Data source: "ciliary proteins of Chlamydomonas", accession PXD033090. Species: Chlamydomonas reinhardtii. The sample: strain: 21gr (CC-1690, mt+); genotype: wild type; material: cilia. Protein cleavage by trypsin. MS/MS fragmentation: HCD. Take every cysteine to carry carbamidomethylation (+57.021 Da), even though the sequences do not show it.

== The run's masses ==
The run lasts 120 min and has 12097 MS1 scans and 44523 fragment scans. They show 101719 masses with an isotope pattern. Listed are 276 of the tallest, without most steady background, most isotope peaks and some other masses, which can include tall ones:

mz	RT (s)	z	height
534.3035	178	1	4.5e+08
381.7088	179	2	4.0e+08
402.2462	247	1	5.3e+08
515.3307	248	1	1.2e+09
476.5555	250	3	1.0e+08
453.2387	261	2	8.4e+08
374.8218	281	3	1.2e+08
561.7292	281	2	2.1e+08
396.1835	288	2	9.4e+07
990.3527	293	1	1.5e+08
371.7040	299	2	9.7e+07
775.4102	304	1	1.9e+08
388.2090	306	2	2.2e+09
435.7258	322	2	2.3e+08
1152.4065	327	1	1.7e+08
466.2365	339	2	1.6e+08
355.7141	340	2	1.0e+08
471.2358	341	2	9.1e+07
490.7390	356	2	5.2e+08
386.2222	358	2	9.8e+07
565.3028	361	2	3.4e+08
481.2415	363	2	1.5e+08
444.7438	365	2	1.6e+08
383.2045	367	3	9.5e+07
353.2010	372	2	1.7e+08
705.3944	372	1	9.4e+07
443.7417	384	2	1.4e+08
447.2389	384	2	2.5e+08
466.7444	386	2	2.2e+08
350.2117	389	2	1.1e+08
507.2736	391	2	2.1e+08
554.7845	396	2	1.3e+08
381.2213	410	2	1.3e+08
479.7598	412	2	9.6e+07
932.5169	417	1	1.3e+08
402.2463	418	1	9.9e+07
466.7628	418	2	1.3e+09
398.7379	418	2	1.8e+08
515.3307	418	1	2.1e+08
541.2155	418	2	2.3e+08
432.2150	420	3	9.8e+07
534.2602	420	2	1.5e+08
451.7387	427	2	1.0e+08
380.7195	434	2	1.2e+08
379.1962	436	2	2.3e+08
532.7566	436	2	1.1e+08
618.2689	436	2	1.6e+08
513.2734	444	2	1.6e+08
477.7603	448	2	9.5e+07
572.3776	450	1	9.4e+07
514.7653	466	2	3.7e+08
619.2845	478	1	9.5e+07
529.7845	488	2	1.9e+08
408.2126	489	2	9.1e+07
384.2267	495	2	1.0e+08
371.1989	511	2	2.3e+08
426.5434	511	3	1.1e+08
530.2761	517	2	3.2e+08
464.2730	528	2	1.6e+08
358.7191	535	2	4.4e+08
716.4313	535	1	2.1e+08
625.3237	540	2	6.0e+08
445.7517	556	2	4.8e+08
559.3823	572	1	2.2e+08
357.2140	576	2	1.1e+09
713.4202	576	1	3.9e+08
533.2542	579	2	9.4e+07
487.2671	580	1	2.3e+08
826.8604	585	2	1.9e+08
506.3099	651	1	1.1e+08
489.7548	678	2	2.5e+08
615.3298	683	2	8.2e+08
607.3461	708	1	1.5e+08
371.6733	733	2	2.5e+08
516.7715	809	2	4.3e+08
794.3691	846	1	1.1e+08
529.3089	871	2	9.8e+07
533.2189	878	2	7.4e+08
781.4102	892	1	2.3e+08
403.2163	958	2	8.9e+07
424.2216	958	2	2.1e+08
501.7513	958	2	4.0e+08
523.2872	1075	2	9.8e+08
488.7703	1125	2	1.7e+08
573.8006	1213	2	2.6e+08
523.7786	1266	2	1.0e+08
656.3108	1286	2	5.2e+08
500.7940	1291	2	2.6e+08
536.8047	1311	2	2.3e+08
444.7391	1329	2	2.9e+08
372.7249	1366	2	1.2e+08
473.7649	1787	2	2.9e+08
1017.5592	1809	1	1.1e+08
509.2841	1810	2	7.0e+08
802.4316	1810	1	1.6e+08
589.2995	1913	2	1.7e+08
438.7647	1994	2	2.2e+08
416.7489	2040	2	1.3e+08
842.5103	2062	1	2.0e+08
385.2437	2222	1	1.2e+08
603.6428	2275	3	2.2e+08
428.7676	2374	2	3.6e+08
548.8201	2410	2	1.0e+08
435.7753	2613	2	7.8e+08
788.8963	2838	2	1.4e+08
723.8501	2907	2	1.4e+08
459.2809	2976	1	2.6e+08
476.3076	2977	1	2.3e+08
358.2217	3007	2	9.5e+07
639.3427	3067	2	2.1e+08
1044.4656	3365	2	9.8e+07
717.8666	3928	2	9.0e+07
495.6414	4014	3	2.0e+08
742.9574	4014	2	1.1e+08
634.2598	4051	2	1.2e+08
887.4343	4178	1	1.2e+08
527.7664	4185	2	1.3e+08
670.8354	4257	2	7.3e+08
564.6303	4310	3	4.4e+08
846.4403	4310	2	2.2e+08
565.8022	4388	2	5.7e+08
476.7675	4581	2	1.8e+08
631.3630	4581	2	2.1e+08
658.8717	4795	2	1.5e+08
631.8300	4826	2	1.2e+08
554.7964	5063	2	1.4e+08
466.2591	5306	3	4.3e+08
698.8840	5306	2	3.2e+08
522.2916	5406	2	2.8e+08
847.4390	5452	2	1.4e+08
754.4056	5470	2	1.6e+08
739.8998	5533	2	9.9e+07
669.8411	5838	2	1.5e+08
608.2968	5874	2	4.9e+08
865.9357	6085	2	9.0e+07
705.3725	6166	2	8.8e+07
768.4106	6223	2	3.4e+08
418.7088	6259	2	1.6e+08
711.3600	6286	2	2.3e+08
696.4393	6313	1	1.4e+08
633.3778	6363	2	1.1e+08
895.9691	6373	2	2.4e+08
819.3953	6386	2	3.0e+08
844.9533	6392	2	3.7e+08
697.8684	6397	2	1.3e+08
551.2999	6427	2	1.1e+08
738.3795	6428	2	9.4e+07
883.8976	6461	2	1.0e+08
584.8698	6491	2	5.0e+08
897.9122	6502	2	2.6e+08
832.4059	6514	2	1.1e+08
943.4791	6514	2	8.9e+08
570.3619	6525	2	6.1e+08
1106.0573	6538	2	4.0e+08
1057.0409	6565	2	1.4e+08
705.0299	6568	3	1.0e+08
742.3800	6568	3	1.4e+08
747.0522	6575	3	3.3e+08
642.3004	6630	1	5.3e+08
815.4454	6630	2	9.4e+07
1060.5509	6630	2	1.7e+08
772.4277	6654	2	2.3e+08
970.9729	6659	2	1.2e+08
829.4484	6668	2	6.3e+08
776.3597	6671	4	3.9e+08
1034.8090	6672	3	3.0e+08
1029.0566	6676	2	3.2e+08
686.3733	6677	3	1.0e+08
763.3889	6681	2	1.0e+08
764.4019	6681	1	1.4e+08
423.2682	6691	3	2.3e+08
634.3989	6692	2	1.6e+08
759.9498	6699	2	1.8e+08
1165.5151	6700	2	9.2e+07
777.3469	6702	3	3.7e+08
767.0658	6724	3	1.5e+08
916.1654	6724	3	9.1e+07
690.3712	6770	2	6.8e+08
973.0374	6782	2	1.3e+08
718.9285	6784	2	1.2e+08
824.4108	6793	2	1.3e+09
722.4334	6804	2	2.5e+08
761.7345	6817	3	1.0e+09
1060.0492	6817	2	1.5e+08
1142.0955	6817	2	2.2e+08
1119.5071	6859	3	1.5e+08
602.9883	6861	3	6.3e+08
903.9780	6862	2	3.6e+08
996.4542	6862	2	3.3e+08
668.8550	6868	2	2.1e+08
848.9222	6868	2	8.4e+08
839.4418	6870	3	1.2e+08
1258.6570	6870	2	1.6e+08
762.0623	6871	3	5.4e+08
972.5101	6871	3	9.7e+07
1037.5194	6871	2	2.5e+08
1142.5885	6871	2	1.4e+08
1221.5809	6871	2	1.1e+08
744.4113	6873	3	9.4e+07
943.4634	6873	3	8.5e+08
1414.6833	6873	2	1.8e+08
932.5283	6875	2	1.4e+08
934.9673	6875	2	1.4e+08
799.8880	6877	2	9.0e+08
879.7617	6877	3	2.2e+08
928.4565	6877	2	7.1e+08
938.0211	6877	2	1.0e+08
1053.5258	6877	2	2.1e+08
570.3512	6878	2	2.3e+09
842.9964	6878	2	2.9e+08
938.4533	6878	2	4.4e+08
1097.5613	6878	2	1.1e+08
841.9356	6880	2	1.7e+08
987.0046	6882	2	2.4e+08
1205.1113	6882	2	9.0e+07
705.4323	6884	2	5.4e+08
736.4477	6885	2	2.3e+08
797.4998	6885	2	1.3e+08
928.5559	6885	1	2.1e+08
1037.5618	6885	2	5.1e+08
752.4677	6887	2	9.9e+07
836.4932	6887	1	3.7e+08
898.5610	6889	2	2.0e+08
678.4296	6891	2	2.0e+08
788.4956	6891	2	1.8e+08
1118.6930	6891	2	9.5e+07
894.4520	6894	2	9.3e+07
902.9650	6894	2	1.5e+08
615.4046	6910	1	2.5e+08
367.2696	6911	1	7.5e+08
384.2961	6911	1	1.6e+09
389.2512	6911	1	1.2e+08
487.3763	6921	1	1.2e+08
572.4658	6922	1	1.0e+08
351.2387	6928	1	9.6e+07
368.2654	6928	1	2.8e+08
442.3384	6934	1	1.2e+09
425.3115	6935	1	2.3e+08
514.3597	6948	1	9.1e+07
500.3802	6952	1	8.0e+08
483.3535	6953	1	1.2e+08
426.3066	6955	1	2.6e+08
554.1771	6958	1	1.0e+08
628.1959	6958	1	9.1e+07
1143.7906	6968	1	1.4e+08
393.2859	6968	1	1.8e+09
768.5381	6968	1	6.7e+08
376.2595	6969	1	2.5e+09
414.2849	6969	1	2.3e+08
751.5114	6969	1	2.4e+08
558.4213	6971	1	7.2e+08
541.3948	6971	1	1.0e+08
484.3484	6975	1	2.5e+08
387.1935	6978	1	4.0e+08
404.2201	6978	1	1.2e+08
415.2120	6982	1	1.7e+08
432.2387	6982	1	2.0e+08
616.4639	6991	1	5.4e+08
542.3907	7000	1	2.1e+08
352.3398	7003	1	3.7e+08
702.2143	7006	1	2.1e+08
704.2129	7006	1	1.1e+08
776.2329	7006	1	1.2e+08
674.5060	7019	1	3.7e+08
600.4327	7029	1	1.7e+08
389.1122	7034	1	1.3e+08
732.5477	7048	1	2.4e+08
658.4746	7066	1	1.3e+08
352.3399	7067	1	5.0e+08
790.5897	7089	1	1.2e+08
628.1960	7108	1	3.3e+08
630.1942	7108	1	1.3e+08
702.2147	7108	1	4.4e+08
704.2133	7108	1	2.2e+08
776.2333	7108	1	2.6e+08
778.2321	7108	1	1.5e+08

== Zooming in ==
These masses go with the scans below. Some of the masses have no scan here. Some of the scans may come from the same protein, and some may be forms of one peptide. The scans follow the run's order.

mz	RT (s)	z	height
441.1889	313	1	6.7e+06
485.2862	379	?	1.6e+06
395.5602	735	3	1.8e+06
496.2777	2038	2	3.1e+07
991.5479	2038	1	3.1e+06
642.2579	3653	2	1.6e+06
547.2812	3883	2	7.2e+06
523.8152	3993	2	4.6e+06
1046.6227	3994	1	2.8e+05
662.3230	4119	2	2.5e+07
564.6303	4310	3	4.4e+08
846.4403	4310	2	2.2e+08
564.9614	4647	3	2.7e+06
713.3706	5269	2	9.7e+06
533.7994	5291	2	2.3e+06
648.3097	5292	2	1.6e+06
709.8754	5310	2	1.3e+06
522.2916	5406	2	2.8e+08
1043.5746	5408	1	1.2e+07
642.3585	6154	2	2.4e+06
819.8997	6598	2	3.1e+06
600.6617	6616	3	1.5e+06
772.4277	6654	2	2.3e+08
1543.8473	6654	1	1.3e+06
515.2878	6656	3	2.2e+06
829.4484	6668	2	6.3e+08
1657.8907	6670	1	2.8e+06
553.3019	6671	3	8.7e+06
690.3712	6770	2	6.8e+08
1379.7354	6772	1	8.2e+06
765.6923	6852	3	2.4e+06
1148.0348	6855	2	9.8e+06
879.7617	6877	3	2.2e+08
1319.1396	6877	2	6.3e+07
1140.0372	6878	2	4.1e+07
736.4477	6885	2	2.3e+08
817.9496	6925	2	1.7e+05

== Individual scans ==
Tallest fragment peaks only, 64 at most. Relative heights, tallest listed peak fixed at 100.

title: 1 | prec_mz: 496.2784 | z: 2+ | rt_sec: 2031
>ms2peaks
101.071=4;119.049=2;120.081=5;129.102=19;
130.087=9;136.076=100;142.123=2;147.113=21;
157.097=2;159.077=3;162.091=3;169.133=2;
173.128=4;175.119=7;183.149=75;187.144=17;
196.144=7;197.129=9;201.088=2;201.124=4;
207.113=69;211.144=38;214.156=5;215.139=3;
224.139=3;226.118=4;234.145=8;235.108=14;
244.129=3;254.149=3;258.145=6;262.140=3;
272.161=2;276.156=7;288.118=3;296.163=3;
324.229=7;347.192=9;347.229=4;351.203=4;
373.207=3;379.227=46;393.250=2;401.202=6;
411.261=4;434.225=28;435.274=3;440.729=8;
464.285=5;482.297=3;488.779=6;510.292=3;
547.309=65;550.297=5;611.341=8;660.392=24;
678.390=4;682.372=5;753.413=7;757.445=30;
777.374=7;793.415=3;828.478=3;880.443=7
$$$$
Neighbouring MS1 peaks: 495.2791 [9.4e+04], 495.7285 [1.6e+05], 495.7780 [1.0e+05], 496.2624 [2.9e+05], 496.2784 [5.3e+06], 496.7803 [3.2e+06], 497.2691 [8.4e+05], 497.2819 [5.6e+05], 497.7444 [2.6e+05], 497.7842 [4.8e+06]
Ion assignments:
  147.113 y1 +K
  276.156 y2 +E
  347.192 y3 +A
  434.225 y4 +S
  547.309 y5 +I
  660.392 y6 +I
  757.445 y7 +P
  379.227 y7^2
  828.478 y8 +A
  235.108 b2 +YA
  129.102 y1-H2O
  130.087 y1-NH3
  258.145 y2-H2O
  207.113 a2
  159.077 int SA
  173.128 int IS-CO
  183.149 int PI-CO
  201.088 int AE
  201.124 int IS
  211.144 int PI
  254.149 int ISA-H2O
  272.161 int ISA
  288.118 int SAE
  324.229 int PII
  401.202 int ISAE
  411.261 int PIIS
  482.297 int PIISA
  611.341 int PIISAE
  136.076 Imm-Y
Best candidate: YAPIISAEK - firm
From: Tubulin alpha-1 chain (TUBA1, P09204) (or a close relative)

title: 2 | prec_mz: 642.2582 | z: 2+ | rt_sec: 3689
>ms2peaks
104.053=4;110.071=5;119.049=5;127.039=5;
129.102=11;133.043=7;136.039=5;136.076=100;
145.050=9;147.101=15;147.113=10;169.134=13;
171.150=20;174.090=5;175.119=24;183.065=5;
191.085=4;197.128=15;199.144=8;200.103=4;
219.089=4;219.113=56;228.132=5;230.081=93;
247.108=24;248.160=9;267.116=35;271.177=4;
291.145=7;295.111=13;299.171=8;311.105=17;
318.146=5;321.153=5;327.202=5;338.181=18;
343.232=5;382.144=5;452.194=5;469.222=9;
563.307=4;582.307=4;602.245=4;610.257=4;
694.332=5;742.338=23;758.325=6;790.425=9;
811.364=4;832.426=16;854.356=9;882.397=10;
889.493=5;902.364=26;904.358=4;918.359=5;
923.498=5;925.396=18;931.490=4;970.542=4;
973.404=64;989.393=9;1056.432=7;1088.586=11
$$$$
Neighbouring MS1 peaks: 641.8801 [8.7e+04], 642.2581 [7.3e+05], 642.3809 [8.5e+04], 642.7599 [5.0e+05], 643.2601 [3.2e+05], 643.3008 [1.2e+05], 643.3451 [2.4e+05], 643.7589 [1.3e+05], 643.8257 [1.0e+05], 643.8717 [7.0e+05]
Ion assignments:
  175.119 y1 +R
  338.181 y2 +Y
  469.222 y3 +M
  582.307 y4 +L
  742.338 y5 +C
  902.364 y6 +C
  973.404 y7 +A
  311.105 b2 +YM[Oxidation]
  382.144 b3 +A
  321.153 y2-NH3
  452.194 y3-NH3
  247.108 b2-CH4SO
  318.146 b3-CH4SO
  610.257 precursor-CH4SO^2
  104.053 Imm-M
  133.043 Imm-C(cam)
  136.076 Imm-Y
Best candidate: YM[Oxidation]ACCLMYR - firm
From: Tubulin alpha-1 chain (TUBA1, P09204) (or a close relative)

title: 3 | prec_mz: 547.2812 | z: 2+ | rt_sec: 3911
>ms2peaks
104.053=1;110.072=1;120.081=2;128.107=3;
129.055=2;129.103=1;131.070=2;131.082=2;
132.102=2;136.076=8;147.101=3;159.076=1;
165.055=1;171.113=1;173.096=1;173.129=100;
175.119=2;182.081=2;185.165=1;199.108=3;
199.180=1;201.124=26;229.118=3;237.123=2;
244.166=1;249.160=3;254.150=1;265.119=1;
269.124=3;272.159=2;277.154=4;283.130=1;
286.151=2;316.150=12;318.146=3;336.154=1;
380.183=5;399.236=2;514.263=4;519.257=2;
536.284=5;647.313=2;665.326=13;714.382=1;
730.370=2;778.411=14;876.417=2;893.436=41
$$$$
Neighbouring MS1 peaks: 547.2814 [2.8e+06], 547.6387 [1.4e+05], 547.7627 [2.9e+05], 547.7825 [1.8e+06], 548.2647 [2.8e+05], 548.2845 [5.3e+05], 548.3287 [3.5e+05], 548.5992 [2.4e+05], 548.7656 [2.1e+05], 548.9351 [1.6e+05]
Ion assignments:
  182.081 y1 +Y
  283.130 y2 +T
  380.183 y3 +P
  536.284 y4 +R
  665.326 y5 +E
  778.411 y6 +I
  893.436 y7 +D
  201.124 b2 +SL
  316.150 b3 +D
  714.382 b6 +IER
  265.119 y2-H2O
  519.257 y4-NH3
  647.313 y5-H2O
  876.417 y7-NH3
  173.129 a2
  171.113 int PT-CO
  199.108 int PT
  229.118 int LD
  286.151 int ER
  399.236 int IER
  514.263 int DIER
  136.076 Imm-Y
Best candidate: SLDIERPTY - firm
From: Tubulin alpha-1 chain (TUBA1, P09204) (or a close relative)

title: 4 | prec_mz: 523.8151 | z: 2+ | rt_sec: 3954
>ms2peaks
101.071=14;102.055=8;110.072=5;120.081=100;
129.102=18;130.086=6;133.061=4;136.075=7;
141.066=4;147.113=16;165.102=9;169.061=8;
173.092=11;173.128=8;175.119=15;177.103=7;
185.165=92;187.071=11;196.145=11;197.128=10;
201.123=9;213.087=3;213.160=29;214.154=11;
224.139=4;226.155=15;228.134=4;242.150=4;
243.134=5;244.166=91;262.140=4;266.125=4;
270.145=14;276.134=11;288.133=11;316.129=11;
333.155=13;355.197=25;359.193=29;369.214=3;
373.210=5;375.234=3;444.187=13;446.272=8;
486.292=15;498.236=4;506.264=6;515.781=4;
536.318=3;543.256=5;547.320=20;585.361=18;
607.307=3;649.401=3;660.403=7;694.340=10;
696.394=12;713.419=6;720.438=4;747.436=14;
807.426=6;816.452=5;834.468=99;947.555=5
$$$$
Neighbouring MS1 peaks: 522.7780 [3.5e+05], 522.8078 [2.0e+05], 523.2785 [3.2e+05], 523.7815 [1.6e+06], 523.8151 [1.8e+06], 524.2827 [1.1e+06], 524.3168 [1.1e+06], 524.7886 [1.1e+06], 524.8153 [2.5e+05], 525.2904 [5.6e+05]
Ion assignments:
  175.119 y1 +R
  375.234 y3 +SL
  446.272 y4 +A
  547.320 y5 +T
  660.403 y6 +L
  747.436 y7 +S
  834.468 y8 +S
  947.555 y9 +I
  213.160 b2 +VI
  816.452 y8-H2O
  369.214 b4-H2O
  185.165 a2
  373.210 int SLTA
Best candidate: VISSLTASLR - firm
From: Tubulin alpha-1 chain (TUBA1, P09204) (or a close relative)

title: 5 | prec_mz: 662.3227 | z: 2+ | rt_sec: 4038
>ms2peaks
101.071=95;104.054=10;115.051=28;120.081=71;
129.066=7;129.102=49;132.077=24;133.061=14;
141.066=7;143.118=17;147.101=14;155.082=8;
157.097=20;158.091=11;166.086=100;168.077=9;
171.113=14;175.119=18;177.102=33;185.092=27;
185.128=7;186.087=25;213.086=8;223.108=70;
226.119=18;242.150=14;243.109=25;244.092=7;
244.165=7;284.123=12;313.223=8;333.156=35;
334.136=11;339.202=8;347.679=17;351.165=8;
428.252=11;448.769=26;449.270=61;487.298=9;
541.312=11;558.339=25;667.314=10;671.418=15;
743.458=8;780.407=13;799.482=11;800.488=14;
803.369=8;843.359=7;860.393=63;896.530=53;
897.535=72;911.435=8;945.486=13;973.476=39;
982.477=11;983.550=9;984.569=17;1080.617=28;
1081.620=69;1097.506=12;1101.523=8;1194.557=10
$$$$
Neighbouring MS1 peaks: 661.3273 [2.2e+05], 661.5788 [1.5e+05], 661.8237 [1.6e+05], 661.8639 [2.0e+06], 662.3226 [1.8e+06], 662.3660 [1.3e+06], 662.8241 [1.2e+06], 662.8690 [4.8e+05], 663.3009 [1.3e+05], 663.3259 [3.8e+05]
Ion assignments:
  166.086 y1 +F
  223.108 y2 +G
  351.165 y3 +Q
  313.223 b3 +KLA
  428.252 b4 +D
  803.369 b7 +NCT
  860.393 b8 +G
  973.476 b9 +L
  333.156 y3-H2O
  334.136 y3-NH3
  843.359 b8-NH3
  945.486 a9
  101.071 Imm-Q
  120.081 Imm-F
Best candidate: KLADNCTGLQGF - firm
From: Tubulin alpha-1 chain (TUBA1, P09204) (or a close relative)

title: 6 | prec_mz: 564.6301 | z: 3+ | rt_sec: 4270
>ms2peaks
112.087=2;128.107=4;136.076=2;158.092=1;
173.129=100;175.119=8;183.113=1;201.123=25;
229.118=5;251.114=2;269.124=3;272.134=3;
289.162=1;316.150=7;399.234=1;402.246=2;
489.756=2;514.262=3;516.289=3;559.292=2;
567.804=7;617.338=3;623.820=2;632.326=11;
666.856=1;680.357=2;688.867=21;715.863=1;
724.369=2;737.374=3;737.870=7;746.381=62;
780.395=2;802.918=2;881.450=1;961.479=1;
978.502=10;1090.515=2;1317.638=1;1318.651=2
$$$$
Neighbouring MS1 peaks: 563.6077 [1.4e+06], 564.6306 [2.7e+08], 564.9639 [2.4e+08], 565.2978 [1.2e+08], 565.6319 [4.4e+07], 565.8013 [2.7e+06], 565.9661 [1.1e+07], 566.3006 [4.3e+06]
Compared with scan 3, this peptide measures about 598.32 Da heavier. Recurring here: that scan's b2 and b3. Shifted by that mass: that scan's y1 to 780.395 (y6 here), y2 to 881.450 (y7 here), y3 to 978.502 (y8 here).
Ion assignments:
  175.119 y1 +R
  289.162 y2 +N
  402.246 y3 +L
  516.289 y4 +N
  617.338 y5 +T
  780.395 y6 +Y
  881.450 y7 +T
  978.502 y8 +P
  489.756 y8^2
  567.804 y9^2 +R
  632.326 y10^2 +E
  688.867 y11^2 +I
  746.381 y12^2 +D
  802.918 y13^2 +L
  201.123 b2 +SL
  316.150 b3 +D
  158.092 y1-NH3
  272.134 y2-NH3
  961.479 y8-NH3
  559.292 y9-NH3^2
  680.357 y11-NH3^2
  737.374 y12-H2O^2
  737.870 y12-NH3^2
  183.113 b2-H2O
  173.129 a2
  229.118 int LD
  399.234 int IER
  514.262 int DIER
  112.087 Imm-R-NH3
  136.076 Imm-Y
Best candidate: SLDIERPTYTNLNR - firm
From: Tubulin alpha-1 chain (TUBA1, P09204) (or a close relative)

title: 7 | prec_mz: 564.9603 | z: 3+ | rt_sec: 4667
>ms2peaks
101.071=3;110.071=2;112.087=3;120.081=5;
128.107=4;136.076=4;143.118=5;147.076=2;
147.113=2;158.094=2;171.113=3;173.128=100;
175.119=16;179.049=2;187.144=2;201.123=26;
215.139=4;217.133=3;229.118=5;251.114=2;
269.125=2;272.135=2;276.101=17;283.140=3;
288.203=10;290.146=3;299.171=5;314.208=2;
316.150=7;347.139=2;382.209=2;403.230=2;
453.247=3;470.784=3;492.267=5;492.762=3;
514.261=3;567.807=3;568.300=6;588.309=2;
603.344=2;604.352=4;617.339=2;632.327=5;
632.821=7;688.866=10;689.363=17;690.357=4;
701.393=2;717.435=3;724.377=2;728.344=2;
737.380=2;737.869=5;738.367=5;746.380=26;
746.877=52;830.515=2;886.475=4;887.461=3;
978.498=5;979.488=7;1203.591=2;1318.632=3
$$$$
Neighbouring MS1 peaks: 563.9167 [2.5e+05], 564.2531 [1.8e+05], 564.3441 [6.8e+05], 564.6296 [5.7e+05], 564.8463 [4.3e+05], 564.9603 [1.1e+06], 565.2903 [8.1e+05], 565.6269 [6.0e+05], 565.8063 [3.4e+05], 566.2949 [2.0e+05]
Compared with scan 6, this peptide measures about 0.99 Da heavier. Shared peaks include that scan's b2, b3 and y1. Shifted by that mass, divided by the ion's charge: that scan's y2 to 290.146, y3 to 403.230, y8 to 979.488, y9^2 to 568.300, y10^2 to 632.821.
Ion assignments:
  175.119 y1 +R
  290.146 y2 +N[Deamidated]
  403.230 y3 +L
  979.488 y8
  568.300 y9^2 +R
  632.821 y10^2 +E
  689.363 y11^2 +I
  746.877 y12^2 +D
  201.123 b2 +SL
  316.150 b3 +D
  158.094 y1-NH3
  272.135 y2-H2O
  737.869 y12-H2O^2
  738.367 y12-NH3^2
  173.128 a2
  229.118 int LD
  514.261 int DIER
  112.087 Imm-R-NH3
  136.076 Imm-Y
Best candidate: SLDIERPTYTNLN[Deamidated]R - good
From: Tubulin alpha-1 chain (TUBA1, P09204) (or a close relative)

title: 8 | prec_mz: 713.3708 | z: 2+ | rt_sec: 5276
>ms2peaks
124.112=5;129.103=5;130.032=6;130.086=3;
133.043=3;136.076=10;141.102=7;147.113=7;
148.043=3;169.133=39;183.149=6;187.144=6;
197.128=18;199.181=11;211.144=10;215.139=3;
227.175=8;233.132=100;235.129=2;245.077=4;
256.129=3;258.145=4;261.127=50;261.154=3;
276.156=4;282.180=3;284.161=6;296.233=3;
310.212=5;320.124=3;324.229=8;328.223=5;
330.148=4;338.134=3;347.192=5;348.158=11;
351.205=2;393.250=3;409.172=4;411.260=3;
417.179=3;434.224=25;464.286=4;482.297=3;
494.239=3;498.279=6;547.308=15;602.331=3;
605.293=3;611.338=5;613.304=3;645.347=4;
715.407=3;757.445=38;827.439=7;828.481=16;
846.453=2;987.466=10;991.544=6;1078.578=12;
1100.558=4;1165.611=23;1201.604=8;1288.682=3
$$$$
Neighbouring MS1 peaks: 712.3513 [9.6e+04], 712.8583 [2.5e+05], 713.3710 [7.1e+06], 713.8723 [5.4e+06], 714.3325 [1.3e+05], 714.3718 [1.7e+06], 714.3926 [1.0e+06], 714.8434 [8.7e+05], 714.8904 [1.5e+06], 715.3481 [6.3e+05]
Compared with scan 1, this peptide measures about 434.18 Da heavier. The peaks in common include scan 1's y1, y2, y3, y4, y5, y7 and y8.
Ion assignments:
  147.113 y1 +K
  276.156 y2 +E
  347.192 y3 +A
  434.224 y4 +S
  547.308 y5 +I
  757.445 y7 +PI
  828.481 y8 +A
  991.544 y9 +Y
  1078.578 y10 +S
  1165.611 y11 +S
  261.127 b2 +M[Oxidation]L
  348.158 b3 +S
  129.103 y1-H2O
  130.086 y1-NH3
  258.145 y2-H2O
  197.128 b2-CH4SO
  284.161 b3-CH4SO
  330.148 b3-H2O
  417.179 b4-H2O
  605.293 b6-CH4SO
  233.132 a2
  183.149 int PI-CO
  199.181 int II-CO
  211.144 int PI
  227.175 int II
  282.180 int API
  320.124 int SSY-H2O
  324.229 int PII
  338.134 int SSY
  409.172 int SSYA
  411.260 int PIIS
  482.297 int PIISA
  611.338 int PIISAE
  136.076 Imm-Y
Best candidate: M[Oxidation]LSSYAPIISAEK - firm
From: Tubulin alpha-1 chain (TUBA1, P09204) (or a close relative)

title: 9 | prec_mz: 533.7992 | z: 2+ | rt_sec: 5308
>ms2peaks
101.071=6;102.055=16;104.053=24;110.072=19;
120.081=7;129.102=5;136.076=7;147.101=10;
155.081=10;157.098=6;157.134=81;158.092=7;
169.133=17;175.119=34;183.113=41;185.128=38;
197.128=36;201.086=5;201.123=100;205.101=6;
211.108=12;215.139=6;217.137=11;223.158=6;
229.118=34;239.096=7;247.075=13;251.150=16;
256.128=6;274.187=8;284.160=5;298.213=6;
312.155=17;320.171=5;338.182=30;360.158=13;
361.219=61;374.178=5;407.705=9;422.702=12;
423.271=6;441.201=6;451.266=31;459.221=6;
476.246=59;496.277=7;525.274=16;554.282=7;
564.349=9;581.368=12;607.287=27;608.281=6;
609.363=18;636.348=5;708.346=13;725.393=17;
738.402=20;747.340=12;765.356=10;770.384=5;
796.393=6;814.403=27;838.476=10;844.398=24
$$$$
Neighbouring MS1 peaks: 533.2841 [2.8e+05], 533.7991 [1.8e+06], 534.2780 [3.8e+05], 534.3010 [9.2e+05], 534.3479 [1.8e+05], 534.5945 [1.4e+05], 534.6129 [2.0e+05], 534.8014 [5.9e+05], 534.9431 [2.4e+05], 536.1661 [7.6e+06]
Ion assignments:
  525.274 y5
  725.393 y7 +SI
  838.476 y8 +I
  229.118 b2 +EV
  201.086 y2-NH3
  211.108 b2-H2O
  102.055 a1
  201.123 a2
  320.171 int SIH-H2O
  338.182 int SIH
  451.266 int ISIH
  101.071 Imm-Q
  110.072 Imm-H
Best candidate: EVISIHIGQA - tentative
From: Tubulin alpha-1 chain (TUBA1, P09204) (or a close relative), if the peptide is right

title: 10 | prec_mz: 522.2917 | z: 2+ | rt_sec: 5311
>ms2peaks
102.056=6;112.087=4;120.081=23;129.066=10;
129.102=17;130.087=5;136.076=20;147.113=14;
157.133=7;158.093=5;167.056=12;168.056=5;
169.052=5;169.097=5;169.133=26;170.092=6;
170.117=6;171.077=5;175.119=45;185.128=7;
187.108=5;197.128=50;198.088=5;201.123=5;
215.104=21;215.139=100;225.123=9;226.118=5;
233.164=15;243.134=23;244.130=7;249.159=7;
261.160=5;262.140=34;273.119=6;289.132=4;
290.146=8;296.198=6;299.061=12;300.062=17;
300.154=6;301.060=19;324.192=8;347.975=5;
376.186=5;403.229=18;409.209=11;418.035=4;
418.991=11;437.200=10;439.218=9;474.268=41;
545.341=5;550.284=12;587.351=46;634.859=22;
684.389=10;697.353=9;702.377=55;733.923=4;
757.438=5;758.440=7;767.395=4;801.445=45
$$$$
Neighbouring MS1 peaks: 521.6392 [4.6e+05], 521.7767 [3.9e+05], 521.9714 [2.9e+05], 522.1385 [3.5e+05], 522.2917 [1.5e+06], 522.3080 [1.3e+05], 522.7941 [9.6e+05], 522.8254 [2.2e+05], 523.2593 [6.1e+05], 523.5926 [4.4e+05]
Ion assignments:
  175.119 y1 +R
  290.146 y2 +D
  403.229 y3 +L
  474.268 y4 +A
  587.351 y5 +L
  702.377 y6 +D
  801.445 y7 +V
  243.134 b2 +EI
  158.093 y1-NH3
  273.119 y2-NH3
  225.123 b2-H2O
  324.192 b3-H2O
  439.218 b4-H2O
  102.056 a1
  215.139 a2
  157.133 int LA-CO
  185.128 int LA
  187.108 int VD-CO
  215.104 int VD
  300.154 int DLA
  112.087 Imm-R-NH3
Best candidate: EIVDLALDR - firm
From: Tubulin alpha-1 chain (TUBA1, P09204) (or a close relative)

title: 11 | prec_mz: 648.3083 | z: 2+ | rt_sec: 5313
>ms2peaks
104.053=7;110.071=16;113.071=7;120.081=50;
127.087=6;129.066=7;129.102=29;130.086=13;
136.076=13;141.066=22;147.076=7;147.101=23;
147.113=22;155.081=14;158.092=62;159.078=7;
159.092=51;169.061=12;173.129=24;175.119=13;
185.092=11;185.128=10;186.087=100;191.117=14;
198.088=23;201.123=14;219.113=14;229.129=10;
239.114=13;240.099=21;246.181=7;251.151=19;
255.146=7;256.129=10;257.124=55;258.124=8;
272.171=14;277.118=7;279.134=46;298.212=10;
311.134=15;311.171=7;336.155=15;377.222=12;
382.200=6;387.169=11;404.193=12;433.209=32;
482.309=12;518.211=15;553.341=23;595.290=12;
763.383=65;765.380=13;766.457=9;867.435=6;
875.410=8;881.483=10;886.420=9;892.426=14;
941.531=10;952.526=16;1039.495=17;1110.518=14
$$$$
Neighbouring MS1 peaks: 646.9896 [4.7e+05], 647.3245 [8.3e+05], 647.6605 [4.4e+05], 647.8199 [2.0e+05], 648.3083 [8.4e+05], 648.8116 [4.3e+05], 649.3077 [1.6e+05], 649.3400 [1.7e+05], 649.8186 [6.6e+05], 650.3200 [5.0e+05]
Ion assignments:
  147.113 y1 +K
  246.181 y2 +V
  377.222 y3 +M
  595.290 y5 +SM
  763.383 y7 +PA
  382.200 y7^2
  892.426 y8 +E
  1039.495 y9 +F
  186.087 b2 +NA
  257.124 b3 +A
  404.193 b4 +F
  129.102 y1-H2O
  130.086 y1-NH3
  169.061 b2-NH3
  239.114 b3-H2O
  240.099 b3-NH3
  387.169 b4-NH3
  158.092 a2
  229.129 a3
  141.066 int AS-H2O
  159.078 int AS
  191.117 int AF-CO
  219.113 int AF
  256.129 int PAS
  277.118 int FE
  518.211 int PASMM
  104.053 Imm-M
  120.081 Imm-F
Best candidate: NAAFEPASMMVK - firm
From: Tubulin alpha-1 chain (TUBA1, P09204) (or a close relative)

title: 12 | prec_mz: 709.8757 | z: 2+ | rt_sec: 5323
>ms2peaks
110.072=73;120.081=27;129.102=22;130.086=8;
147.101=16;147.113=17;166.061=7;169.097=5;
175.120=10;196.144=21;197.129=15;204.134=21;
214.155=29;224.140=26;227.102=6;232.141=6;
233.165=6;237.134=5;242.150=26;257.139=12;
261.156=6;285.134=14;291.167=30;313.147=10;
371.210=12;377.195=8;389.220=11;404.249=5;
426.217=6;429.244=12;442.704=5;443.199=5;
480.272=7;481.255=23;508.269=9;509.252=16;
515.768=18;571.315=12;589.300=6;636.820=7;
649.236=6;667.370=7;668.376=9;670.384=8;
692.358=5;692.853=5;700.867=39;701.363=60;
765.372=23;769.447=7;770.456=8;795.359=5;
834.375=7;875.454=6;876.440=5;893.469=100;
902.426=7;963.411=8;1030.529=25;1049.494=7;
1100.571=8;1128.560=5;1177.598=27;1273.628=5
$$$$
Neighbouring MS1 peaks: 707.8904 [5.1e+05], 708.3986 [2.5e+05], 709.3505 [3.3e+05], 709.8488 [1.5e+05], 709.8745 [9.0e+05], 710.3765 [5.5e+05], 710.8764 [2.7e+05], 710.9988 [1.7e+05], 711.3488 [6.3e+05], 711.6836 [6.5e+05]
Ion assignments:
  147.113 y1 +K
  204.134 y2 +G
  291.167 y3 +S
  404.249 y4 +I
  893.469 y8
  1030.529 y9 +H
  515.768 y9^2
  1177.598 y10 +F
  589.300 y10^2
  242.150 b2 +QL
  389.220 b3 +F
  636.820 b11^2
  129.102 y1-H2O
  130.086 y1-NH3
  875.454 y8-H2O
  876.440 y8-NH3
  224.140 b2-H2O
  371.210 b3-H2O
  508.269 b4-H2O
  509.252 b4-NH3
  442.704 b7-H2O^2
  443.199 b7-NH3^2
  214.155 a2
  700.867 precursor-H2O^2
  701.363 precursor-NH3^2
  257.139 int FH-CO
  285.134 int FH
  110.072 Imm-H
  120.081 Imm-F
Best candidate: QLFHPEQLISGK and a sodium ion in place of a proton (+21.982 Da), position not fixed by the fragments - good
From: Tubulin alpha-1 chain (TUBA1, P09204) (or a close relative)

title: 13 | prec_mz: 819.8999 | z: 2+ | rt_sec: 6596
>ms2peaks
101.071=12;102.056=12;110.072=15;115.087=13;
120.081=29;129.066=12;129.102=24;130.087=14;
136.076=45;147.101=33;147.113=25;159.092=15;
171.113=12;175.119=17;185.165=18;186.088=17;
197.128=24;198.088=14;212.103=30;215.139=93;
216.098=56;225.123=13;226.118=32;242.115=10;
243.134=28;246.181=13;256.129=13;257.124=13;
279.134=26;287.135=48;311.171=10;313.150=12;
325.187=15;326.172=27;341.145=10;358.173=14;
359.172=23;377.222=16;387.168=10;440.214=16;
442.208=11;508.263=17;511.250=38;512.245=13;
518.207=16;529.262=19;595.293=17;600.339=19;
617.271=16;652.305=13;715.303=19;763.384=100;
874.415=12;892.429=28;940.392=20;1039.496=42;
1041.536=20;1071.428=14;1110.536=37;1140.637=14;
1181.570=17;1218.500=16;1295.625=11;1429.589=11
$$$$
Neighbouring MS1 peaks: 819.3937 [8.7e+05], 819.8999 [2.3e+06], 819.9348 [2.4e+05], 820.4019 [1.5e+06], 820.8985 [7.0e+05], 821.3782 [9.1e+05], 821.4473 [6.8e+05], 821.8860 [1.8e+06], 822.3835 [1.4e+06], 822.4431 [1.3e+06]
Compared with scan 11, the neutral mass is about 343.18 Da heavier. Recurring here: scan 11's y1, y2, y3, y5, y7, y8 and y9. Moved by the same mass: that scan's b2 to 529.262 (b5 here).
Ion assignments:
  147.113 y1 +K
  246.181 y2 +V
  377.222 y3 +M
  508.263 y4 +M
  595.293 y5 +S
  763.384 y7 +PA
  892.429 y8 +E
  1039.496 y9 +F
  1110.536 y10 +A
  1181.570 y11 +A
  1295.625 y12 +N
  243.134 b2 +EI
  529.262 b5 +TNA
  129.102 y1-H2O
  130.087 y1-NH3
  874.415 y8-H2O
  225.123 b2-H2O
  326.172 b3-H2O
  440.214 b4-H2O
  511.250 b5-H2O
  102.056 a1
  215.139 a2
  186.088 int NA
  198.088 int TN-H2O
  216.098 int TN
  256.129 int PAS
  257.124 int NAA
  287.135 int TNA
  358.173 int TNAA
  387.168 int PASM
  518.207 int PASMM
  120.081 Imm-F
Best candidate: EITNAAFEPASMMVK - firm
From: Tubulin alpha-1 chain (TUBA1, P09204) (or a close relative)

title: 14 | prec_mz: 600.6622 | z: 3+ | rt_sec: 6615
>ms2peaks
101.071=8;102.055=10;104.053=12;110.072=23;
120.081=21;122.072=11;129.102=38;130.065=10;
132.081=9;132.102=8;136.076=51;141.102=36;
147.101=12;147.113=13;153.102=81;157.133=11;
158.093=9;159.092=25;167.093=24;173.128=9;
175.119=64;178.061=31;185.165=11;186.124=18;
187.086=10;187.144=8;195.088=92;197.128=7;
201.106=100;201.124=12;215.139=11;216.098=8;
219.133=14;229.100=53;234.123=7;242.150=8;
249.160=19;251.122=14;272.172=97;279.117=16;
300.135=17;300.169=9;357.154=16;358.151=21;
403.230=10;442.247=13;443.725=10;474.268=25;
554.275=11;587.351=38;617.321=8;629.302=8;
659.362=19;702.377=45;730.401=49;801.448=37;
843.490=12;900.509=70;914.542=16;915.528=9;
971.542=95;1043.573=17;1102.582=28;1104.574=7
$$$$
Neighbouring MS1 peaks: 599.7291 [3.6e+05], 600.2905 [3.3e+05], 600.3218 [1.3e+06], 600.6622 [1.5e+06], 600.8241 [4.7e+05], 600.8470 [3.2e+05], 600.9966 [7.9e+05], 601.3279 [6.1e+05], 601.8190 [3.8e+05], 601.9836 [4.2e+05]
Relative to scan 10, the neutral mass is about 756.40 Da heavier. The peaks in common include scan 10's y1, y3, y4, y5, y6 and y7.
Ion assignments:
  175.119 y1 +R
  403.230 y3 +LD
  474.268 y4 +A
  587.351 y5 +L
  702.377 y6 +D
  801.448 y7 +V
  1043.573 y9 +EI
  195.088 b2 +GH
  358.151 b3 +Y
  629.302 b6 +TIG
  443.725 b8^2 +KE
  158.093 y1-NH3
  554.275 b5-H2O
  167.093 a2
  102.055 Imm-E
  110.072 Imm-H
  136.076 Imm-Y
Best candidate: GHYTIGKEIVDLALDR - firm
From: Tubulin alpha-1 chain (TUBA1, P09204) (or a close relative)

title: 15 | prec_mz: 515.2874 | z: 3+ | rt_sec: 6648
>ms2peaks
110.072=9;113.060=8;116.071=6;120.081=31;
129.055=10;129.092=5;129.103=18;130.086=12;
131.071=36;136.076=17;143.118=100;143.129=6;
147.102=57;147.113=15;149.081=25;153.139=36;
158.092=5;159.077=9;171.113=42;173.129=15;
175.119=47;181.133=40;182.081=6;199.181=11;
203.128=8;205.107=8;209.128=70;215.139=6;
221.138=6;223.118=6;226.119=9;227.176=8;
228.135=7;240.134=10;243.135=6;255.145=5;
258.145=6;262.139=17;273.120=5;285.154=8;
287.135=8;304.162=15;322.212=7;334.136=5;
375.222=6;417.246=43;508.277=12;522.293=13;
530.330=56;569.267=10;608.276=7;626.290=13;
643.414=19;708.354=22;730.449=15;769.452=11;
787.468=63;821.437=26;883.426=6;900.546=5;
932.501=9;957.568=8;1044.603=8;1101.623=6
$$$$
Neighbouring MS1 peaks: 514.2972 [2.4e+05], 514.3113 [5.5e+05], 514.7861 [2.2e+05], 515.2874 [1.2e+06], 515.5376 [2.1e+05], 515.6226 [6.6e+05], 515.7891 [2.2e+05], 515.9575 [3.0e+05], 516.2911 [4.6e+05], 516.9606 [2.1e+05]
Ion assignments:
  175.119 y1 +R
  304.162 y2 +E
  417.246 y3 +L
  209.128 y3^2
  530.330 y4 +L
  643.414 y5 +L
  322.212 y5^2
  730.449 y6 +S
  787.468 y7 +G
  900.546 y8 +L
  957.568 y9 +G
  1044.603 y10 +S
  1101.623 y11 +G
  171.113 b2 +AV
  228.135 b3 +G
  285.154 b4 +G
  158.092 y1-NH3
  287.135 y2-NH3
  769.452 y7-H2O
  569.267 b8-H2O
  626.290 b9-H2O
  883.426 b12-H2O
  143.118 a2
  159.077 int GT
  199.181 int LL-CO
  215.139 int LE-CO
  227.176 int LL
  240.134 int SGL-H2O
  243.135 int LE
  258.145 int SGL
  273.120 int GGGT
Best candidate: AVGGGTGSGLGSLLLER - firm
From: Tubulin alpha-1 chain (TUBA1, P09204) (or a close relative)

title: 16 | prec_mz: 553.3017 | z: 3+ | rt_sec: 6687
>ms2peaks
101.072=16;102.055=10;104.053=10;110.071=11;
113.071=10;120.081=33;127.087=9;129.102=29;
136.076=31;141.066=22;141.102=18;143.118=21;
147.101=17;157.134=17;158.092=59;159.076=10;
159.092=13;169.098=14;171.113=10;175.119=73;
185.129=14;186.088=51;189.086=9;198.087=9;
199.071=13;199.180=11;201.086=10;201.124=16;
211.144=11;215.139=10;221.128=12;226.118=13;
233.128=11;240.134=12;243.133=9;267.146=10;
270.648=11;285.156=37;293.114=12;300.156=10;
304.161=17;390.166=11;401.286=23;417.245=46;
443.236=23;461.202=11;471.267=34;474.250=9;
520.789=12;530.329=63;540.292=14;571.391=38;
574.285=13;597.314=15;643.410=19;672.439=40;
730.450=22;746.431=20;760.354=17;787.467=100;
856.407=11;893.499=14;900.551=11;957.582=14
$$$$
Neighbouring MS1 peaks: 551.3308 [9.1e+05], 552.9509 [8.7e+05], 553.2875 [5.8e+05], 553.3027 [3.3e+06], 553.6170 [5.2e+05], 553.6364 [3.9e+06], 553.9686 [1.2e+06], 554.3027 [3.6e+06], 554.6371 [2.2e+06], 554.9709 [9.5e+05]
Compared with scan 15, the neutral mass is about 114.04 Da heavier. Shared peaks include scan 15's y1, y2, y3, y4, y5, y6, y7 and y8. Moved by the same mass: scan 15's b2 to 285.156 (b3 here).
Ion assignments:
  175.119 y1 +R
  304.161 y2 +E
  417.245 y3 +L
  530.329 y4 +L
  643.410 y5 +L
  730.450 y6 +S
  787.467 y7 +G
  900.551 y8 +L
  186.088 b2 +NA
  285.156 b3 +V
  267.146 b3-H2O
  158.092 a2
  102.055 Imm-E
Best candidate: NAVGGGTGSGLGSLLLER - firm
From: Tubulin alpha-1 chain (TUBA1, P09204) (or a close relative)

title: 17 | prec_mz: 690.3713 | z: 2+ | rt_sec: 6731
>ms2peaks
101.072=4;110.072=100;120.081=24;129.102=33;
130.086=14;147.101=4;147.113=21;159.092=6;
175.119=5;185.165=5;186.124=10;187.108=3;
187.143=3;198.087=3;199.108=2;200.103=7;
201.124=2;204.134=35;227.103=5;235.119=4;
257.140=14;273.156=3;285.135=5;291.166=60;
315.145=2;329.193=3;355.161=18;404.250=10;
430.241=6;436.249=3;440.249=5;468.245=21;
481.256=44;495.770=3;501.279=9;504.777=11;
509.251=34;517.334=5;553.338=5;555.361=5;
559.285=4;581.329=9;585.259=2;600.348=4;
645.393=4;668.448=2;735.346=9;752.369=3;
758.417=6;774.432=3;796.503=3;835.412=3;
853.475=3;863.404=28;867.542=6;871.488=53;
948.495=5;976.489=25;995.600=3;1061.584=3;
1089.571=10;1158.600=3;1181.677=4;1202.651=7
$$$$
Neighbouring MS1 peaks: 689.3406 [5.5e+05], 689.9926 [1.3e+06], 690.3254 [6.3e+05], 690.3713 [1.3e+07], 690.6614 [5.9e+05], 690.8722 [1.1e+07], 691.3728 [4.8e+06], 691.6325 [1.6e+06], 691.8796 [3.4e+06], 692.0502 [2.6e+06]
Relative to scan 12, the neutral mass is about 39.01 Da lighter. The peaks in common include scan 12's y1, y2, y3 and y4.
Ion assignments:
  147.113 y1 +K
  204.134 y2 +G
  291.166 y3 +S
  404.250 y4 +I
  517.334 y5 +L
  645.393 y6 +Q
  774.432 y7 +E
  871.488 y8 +P
  436.249 y8^2
  504.777 y9^2 +H
  509.251 b4
  735.346 b6 +PE
  863.404 b7 +Q
  976.489 b8 +L
  1089.571 b9 +I
  129.102 y1-H2O
  130.086 y1-NH3
  186.124 y2-H2O
  187.108 y2-NH3
  273.156 y3-H2O
  853.475 y8-H2O
  495.770 y9-H2O^2
  355.161 b3-NH3
  1158.600 b10-H2O
  481.256 a4
  835.412 a7
  948.495 a8
  1061.584 a9
  199.108 int PE-CO
  201.124 int IS
  227.103 int PE
  235.119 int HP
  257.140 int FH-CO
  285.135 int FH
  468.245 int PEQL
  581.329 int PEQLI
  101.072 Imm-Q
  110.072 Imm-H
  120.081 Imm-F
Best candidate: [Gln->pyro-Glu]-QLFHPEQLISGK - firm
From: Tubulin alpha-1 chain (TUBA1, P09204) (or a close relative)

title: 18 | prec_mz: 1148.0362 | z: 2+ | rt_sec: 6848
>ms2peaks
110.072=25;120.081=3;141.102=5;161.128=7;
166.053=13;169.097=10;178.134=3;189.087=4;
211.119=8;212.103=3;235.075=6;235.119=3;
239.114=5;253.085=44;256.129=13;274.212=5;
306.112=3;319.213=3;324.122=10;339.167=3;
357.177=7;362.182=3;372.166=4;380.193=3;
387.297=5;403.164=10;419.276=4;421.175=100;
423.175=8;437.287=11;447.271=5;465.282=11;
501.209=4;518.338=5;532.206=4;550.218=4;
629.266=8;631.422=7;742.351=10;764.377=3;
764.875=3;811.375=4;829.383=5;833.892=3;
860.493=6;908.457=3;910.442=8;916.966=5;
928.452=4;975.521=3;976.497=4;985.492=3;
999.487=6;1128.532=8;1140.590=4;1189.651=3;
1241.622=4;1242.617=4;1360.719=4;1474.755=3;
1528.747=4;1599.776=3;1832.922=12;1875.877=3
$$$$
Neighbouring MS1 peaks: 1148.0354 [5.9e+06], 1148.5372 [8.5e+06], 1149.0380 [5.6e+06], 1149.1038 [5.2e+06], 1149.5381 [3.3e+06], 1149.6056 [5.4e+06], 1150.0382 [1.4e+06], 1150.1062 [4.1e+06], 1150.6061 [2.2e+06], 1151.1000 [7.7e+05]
Ion assignments:
  166.053 y1 +M[Oxidation]
  253.085 y2 +S
  324.122 y3 +A
  421.175 y4 +P
  550.218 y5 +E
  372.166 b3 +AYH
  501.209 b4 +E
  629.266 b5 +Q
  742.351 b6 +L
  829.383 b7 +S
  928.452 b8 +V
  999.487 b9 +A
  1128.532 b10 +E
  1241.622 b11 +I
  764.377 b14^2 +TNA
  189.087 y2-CH4SO
  235.075 y2-H2O
  306.112 y3-H2O
  357.177 y4-CH4SO
  403.164 y4-H2O
  532.206 y5-H2O
  811.375 b7-H2O
  910.442 b8-H2O
  141.102 int PA-CO
  169.097 int PA
  256.129 int PAS
  110.072 Imm-H
  120.081 Imm-F
  764.875 b14^2+i
  1242.617 b11+i
Best candidate: AYHEQLSVAEITNAAFEPASM[Oxidation] - firm
From: Tubulin alpha-1 chain (TUBA1, P09204) (or a close relative)

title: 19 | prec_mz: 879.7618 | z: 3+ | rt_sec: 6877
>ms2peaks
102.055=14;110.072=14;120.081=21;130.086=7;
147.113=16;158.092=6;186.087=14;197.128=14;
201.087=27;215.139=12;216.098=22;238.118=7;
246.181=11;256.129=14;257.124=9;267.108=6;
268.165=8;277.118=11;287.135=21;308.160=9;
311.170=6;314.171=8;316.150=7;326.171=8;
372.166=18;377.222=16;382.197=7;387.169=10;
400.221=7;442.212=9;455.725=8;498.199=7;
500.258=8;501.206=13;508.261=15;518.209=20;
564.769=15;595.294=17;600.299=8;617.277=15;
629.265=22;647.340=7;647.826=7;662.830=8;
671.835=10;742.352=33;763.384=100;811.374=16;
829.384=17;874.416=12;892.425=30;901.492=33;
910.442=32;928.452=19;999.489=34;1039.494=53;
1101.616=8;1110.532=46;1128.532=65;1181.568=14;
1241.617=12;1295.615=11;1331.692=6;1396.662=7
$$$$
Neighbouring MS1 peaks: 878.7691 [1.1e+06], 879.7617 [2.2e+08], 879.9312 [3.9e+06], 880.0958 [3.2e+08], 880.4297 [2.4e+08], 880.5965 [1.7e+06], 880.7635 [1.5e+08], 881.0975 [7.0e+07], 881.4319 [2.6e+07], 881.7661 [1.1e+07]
Relative to scan 13, the neutral mass is about 998.48 Da heavier. The peaks in common include that scan's y4, y5, y7, y8, y9, y10, y11 and y12. Moved by the same mass: that scan's b2 to 1241.617 (b11 here).
Ion assignments:
  147.113 y1 +K
  246.181 y2 +V
  377.222 y3 +M
  508.261 y4 +M
  595.294 y5 +S
  763.384 y7 +PA
  382.197 y7^2
  892.425 y8 +E
  1039.494 y9 +F
  1110.532 y10 +A
  1181.568 y11 +A
  1295.615 y12 +N
  1396.662 y13 +T
  372.166 b3 +AYH
  501.206 b4 +E
  629.265 b5 +Q
  742.352 b6 +L
  829.384 b7 +S
  928.452 b8 +V
  999.489 b9 +A
  1128.532 b10 +E
  564.769 b10^2
  1241.617 b11 +I
  671.835 b12^2 +T
  130.086 y1-NH3
  874.416 y8-H2O
  811.374 b7-H2O
  910.442 b8-H2O
  455.725 b8-H2O^2
  662.830 b12-H2O^2
  158.092 int NA-CO
  186.087 int NA
  197.128 int IT-H2O
  201.087 int AE
  215.139 int IT
  216.098 int TN
  238.118 int PAS-H2O
  256.129 int PAS
  257.124 int NAA
  267.108 int HE
  277.118 int FE
  287.135 int TNA
  314.171 int AEI
  387.169 int PASM
  400.221 int ITNA
  518.209 int PASMM
  617.277 int PASMMV
  102.055 Imm-E
  110.072 Imm-H
  120.081 Imm-F
Best candidate: AYHEQLSVAEITNAAFEPASMMVK - firm
From: Tubulin alpha-1 chain (TUBA1, P09204) (or a close relative)

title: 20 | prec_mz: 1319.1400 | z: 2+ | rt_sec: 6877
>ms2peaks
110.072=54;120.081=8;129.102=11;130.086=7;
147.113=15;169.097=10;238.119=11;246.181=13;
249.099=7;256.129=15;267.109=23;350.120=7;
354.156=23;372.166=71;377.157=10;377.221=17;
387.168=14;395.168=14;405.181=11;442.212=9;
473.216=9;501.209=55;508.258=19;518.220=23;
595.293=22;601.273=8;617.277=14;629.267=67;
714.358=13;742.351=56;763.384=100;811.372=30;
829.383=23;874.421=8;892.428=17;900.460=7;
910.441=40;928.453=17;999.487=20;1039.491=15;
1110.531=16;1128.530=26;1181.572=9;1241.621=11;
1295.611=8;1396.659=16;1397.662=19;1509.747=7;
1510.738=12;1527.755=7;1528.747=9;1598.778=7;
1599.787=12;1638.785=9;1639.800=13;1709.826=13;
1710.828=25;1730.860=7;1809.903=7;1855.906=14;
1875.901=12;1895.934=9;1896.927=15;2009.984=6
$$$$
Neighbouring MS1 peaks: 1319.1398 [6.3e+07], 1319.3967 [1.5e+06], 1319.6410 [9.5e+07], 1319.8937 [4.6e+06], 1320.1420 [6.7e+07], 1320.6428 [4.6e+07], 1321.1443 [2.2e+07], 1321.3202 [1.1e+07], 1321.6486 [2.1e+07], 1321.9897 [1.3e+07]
Same neutral mass as scan 19, at another charge and at about the same time. The peaks in common include scan 19's y5, y7, y8, y9, y10, y11, y12 and y13.
Ion assignments:
  147.113 y1 +K
  246.181 y2 +V
  377.221 y3 +M
  508.258 y4 +M
  595.293 y5 +S
  763.384 y7 +PA
  892.428 y8 +E
  1039.491 y9 +F
  1110.531 y10 +A
  1181.572 y11 +A
  1295.611 y12 +N
  1396.659 y13 +T
  1509.747 y14 +I
  1638.785 y15 +E
  1709.826 y16 +A
  1895.934 y18 +SV
  372.166 b3 +AYH
  501.209 b4 +E
  629.267 b5 +Q
  742.351 b6 +L
  829.383 b7 +S
  928.453 b8 +V
  999.487 b9 +A
  1128.530 b10 +E
  1241.621 b11 +I
  1527.755 b14 +TNA
  1598.778 b15 +A
  129.102 y1-H2O
  130.086 y1-NH3
  874.421 y8-H2O
  354.156 b3-H2O
  811.372 b7-H2O
  910.441 b8-H2O
  473.216 a4
  601.273 a5
  714.358 a6
  900.460 a8
  169.097 int PA
  238.119 int PAS-H2O
  249.099 int HE-H2O
  256.129 int PAS
  267.109 int HE
  350.120 int SMM
  377.157 int HEQ-H2O
  387.168 int PASM
  395.168 int HEQ
  617.277 int PASMMV
  110.072 Imm-H
  120.081 Imm-F
  1397.662 y13+i
  1510.738 y14+i
  1528.747 b14+i
  1599.787 b15+i
  1639.800 y15+i
  1710.828 y16+i
  1896.927 y18+i
Best candidate: AYHEQLSVAEITNAAFEPASMMVK - firm
From: Tubulin alpha-1 chain (TUBA1, P09204) (or a close relative)

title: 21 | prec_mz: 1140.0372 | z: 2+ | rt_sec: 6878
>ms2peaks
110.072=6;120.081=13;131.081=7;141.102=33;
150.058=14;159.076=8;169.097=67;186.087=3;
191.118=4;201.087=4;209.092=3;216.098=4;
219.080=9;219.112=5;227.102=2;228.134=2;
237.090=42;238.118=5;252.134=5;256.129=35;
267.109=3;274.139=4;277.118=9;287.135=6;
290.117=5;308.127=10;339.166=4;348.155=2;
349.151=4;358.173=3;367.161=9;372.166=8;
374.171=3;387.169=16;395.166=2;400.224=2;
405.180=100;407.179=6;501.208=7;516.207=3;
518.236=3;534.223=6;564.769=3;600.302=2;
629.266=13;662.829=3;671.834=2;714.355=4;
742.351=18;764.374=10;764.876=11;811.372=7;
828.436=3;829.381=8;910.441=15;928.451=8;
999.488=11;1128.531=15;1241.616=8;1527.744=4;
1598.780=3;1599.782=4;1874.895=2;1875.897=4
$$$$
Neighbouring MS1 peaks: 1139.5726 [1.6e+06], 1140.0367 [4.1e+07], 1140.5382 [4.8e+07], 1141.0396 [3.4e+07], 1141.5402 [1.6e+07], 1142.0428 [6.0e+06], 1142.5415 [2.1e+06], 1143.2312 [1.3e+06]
Against scan 18, this peptide measures about 16.00 Da lighter. Shared peaks include scan 18's b5, b6, b7, b8, b9, b10, b11 and b14^2. Moved by the same mass: that scan's y1 to 150.058, y2 to 237.090, y3 to 308.127, y4 to 405.180, y5 to 534.223.
Ion assignments:
  150.058 y1 +M
  237.090 y2 +S
  308.127 y3 +A
  405.180 y4 +P
  534.223 y5 +E
  372.166 b3 +AYH
  501.208 b4 +E
  629.266 b5 +Q
  742.351 b6 +L
  829.381 b7 +S
  928.451 b8 +V
  999.488 b9 +A
  1128.531 b10 +E
  564.769 b10^2
  1241.616 b11 +I
  671.834 b12^2 +T
  1527.744 b14 +NA
  764.374 b14^2
  1598.780 b15 +A
  1874.895 b17 +FE
  219.080 y2-H2O
  290.117 y3-H2O
  387.169 y4-H2O
  516.207 y5-H2O
  811.372 b7-H2O
  910.441 b8-H2O
  662.829 b12-H2O^2
  714.355 a6
  131.081 int AS-CO
  141.102 int PA-CO
  159.076 int AS
  169.097 int PA
  186.087 int NA
  191.118 int AF-CO
  201.087 int AE
  209.092 int EP-H2O
  216.098 int TN
  219.112 int AF
  227.102 int EP
  238.118 int PAS-H2O
  256.129 int PAS
  267.109 int HE
  277.118 int FE
  287.135 int TNA
  348.155 int AFE
  358.173 int TNAA
  374.171 int FEP
  395.166 int HEQ
  110.072 Imm-H
  120.081 Imm-F
  764.876 b14^2+i
  1599.782 b15+i
  1875.897 b17+i
Best candidate: AYHEQLSVAEITNAAFEPASM - firm
From: Tubulin alpha-1 chain (TUBA1, P09204) (or a close relative)

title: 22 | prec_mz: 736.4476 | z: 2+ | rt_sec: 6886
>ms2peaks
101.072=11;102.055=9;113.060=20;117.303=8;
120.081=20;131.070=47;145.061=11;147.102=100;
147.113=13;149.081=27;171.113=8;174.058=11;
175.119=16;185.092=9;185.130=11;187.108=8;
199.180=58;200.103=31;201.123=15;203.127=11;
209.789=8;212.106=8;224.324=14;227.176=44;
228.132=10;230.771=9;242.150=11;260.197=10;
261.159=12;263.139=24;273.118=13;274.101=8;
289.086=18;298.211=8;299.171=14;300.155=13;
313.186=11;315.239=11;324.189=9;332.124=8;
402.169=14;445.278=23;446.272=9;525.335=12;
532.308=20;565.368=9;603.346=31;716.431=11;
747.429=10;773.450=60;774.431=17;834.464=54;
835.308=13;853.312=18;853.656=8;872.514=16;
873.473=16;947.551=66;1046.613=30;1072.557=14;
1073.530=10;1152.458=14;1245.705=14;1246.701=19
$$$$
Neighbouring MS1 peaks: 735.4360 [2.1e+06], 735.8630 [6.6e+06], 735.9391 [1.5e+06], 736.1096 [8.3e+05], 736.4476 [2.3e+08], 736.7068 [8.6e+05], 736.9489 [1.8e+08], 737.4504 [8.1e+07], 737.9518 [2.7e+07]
Against scan 4, the neutral mass is about 425.26 Da heavier. Recurring here: scan 4's y1, y4, y7, y8 and y9.
Ion assignments:
  175.119 y1 +R
  446.272 y4 +ASL
  747.429 y7 +SLT
  834.464 y8 +S
  947.551 y9 +I
  1046.613 y10 +V
  1245.705 y12 +AQ
  227.176 b2 +LI
  298.211 b3 +A
  525.335 b5 +QV
  199.180 a2
  299.171 int AQV
  313.186 int IAQ
  101.072 Imm-Q
  1246.701 y12+i
Best candidate: LIAQVISSLTASLR - firm
From: Tubulin alpha-1 chain (TUBA1, P09204) (or a close relative)

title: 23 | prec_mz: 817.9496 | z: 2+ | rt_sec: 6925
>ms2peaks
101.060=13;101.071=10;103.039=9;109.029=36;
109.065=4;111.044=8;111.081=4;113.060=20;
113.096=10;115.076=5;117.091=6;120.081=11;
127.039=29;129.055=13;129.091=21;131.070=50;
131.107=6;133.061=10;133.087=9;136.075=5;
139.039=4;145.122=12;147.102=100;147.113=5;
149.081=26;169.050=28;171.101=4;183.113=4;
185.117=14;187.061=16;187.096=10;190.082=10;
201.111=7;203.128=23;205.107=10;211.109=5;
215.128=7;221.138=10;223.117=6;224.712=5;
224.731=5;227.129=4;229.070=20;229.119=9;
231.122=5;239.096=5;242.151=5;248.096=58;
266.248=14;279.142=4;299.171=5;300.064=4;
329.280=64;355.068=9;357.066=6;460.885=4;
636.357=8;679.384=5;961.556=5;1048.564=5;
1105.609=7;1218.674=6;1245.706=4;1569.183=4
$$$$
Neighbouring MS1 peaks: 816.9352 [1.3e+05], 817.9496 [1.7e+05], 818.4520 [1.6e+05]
Ion assignments:
  133.061 y1 +N
  190.082 y2 +G
  229.119 b2 +EV
  679.384 b6
  1048.564 b10
  1105.609 b11 +G
  1218.674 b12 +I
  211.109 b2-H2O
  101.071 Imm-Q
Best candidate: EVISIHIGQAGIQVGN - fair
From: Tubulin alpha-1 chain (TUBA1, P09204) (or a close relative), if the peptide is right

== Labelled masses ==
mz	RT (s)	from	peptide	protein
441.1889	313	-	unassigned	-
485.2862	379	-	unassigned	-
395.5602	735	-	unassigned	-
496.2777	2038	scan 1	YAPIISAEK	TUBA1 (or a close relative)
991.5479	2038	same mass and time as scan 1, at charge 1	YAPIISAEK	TUBA1 (or a close relative)
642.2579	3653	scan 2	YM[Oxidation]ACCLMYR	TUBA1 (or a close relative)
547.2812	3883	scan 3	SLDIERPTY	TUBA1 (or a close relative)
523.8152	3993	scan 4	VISSLTASLR	TUBA1 (or a close relative)
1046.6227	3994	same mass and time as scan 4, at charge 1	VISSLTASLR	TUBA1 (or a close relative)
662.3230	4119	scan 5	KLADNCTGLQGF	TUBA1 (or a close relative)
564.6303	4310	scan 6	SLDIERPTYTNLNR	TUBA1 (or a close relative)
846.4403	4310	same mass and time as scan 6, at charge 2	SLDIERPTYTNLNR	TUBA1 (or a close relative)
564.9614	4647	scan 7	SLDIERPTYTNLN[Deamidated]R	TUBA1 (or a close relative)
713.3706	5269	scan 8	M[Oxidation]LSSYAPIISAEK	TUBA1 (or a close relative)
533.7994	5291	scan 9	EVISIHIGQA (only a guess)	TUBA1 (or a close relative), if the peptide is right
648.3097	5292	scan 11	NAAFEPASMMVK	TUBA1 (or a close relative)
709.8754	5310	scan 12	QLFHPEQLISGK with a sodium ion in place of a proton (+21.982 Da) (unlocalised)	TUBA1 (or a close relative)
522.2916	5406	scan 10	EIVDLALDR	TUBA1 (or a close relative)
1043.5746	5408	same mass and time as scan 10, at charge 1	EIVDLALDR	TUBA1 (or a close relative)
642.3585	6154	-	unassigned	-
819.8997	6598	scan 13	EITNAAFEPASMMVK	TUBA1 (or a close relative)
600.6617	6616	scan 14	GHYTIGKEIVDLALDR	TUBA1 (or a close relative)
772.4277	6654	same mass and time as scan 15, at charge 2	AVGGGTGSGLGSLLLER	TUBA1 (or a close relative)
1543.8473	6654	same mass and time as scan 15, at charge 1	AVGGGTGSGLGSLLLER	TUBA1 (or a close relative)
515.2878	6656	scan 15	AVGGGTGSGLGSLLLER	TUBA1 (or a close relative)
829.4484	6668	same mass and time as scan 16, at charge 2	NAVGGGTGSGLGSLLLER	TUBA1 (or a close relative)
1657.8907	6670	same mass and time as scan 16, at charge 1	NAVGGGTGSGLGSLLLER	TUBA1 (or a close relative)
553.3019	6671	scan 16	NAVGGGTGSGLGSLLLER	TUBA1 (or a close relative)
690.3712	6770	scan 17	[Gln->pyro-Glu]-QLFHPEQLISGK	TUBA1 (or a close relative)
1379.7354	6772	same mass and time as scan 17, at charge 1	[Gln->pyro-Glu]-QLFHPEQLISGK	TUBA1 (or a close relative)
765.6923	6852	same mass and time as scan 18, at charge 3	AYHEQLSVAEITNAAFEPASM[Oxidation]	TUBA1 (or a close relative)
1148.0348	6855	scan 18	AYHEQLSVAEITNAAFEPASM[Oxidation]	TUBA1 (or a close relative)
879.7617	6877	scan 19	AYHEQLSVAEITNAAFEPASMMVK	TUBA1 (or a close relative)
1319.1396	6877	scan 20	AYHEQLSVAEITNAAFEPASMMVK	TUBA1 (or a close relative)
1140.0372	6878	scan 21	AYHEQLSVAEITNAAFEPASM	TUBA1 (or a close relative)
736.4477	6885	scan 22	LIAQVISSLTASLR	TUBA1 (or a close relative)
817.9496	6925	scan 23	EVISIHIGQAGIQVGN (uncertain)	TUBA1 (or a close relative), if the peptide is right

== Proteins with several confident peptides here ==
- Scans 1, 2, 3, 4, 5, 6, 7, 8, 10, 11, 12, 13, 14, 15, 16, 17, 18, 19, 20, 21 and 22: 17 peptides of Tubulin alpha-1 chain (TUBA1, P09204). These scans cover residues 85-96, 106-121, 124-135, 139-156, 216-243, 268-304 and 312-320 of its 451 residues. Each could also come from a close relative. Scans 9 and 23 may belong here too.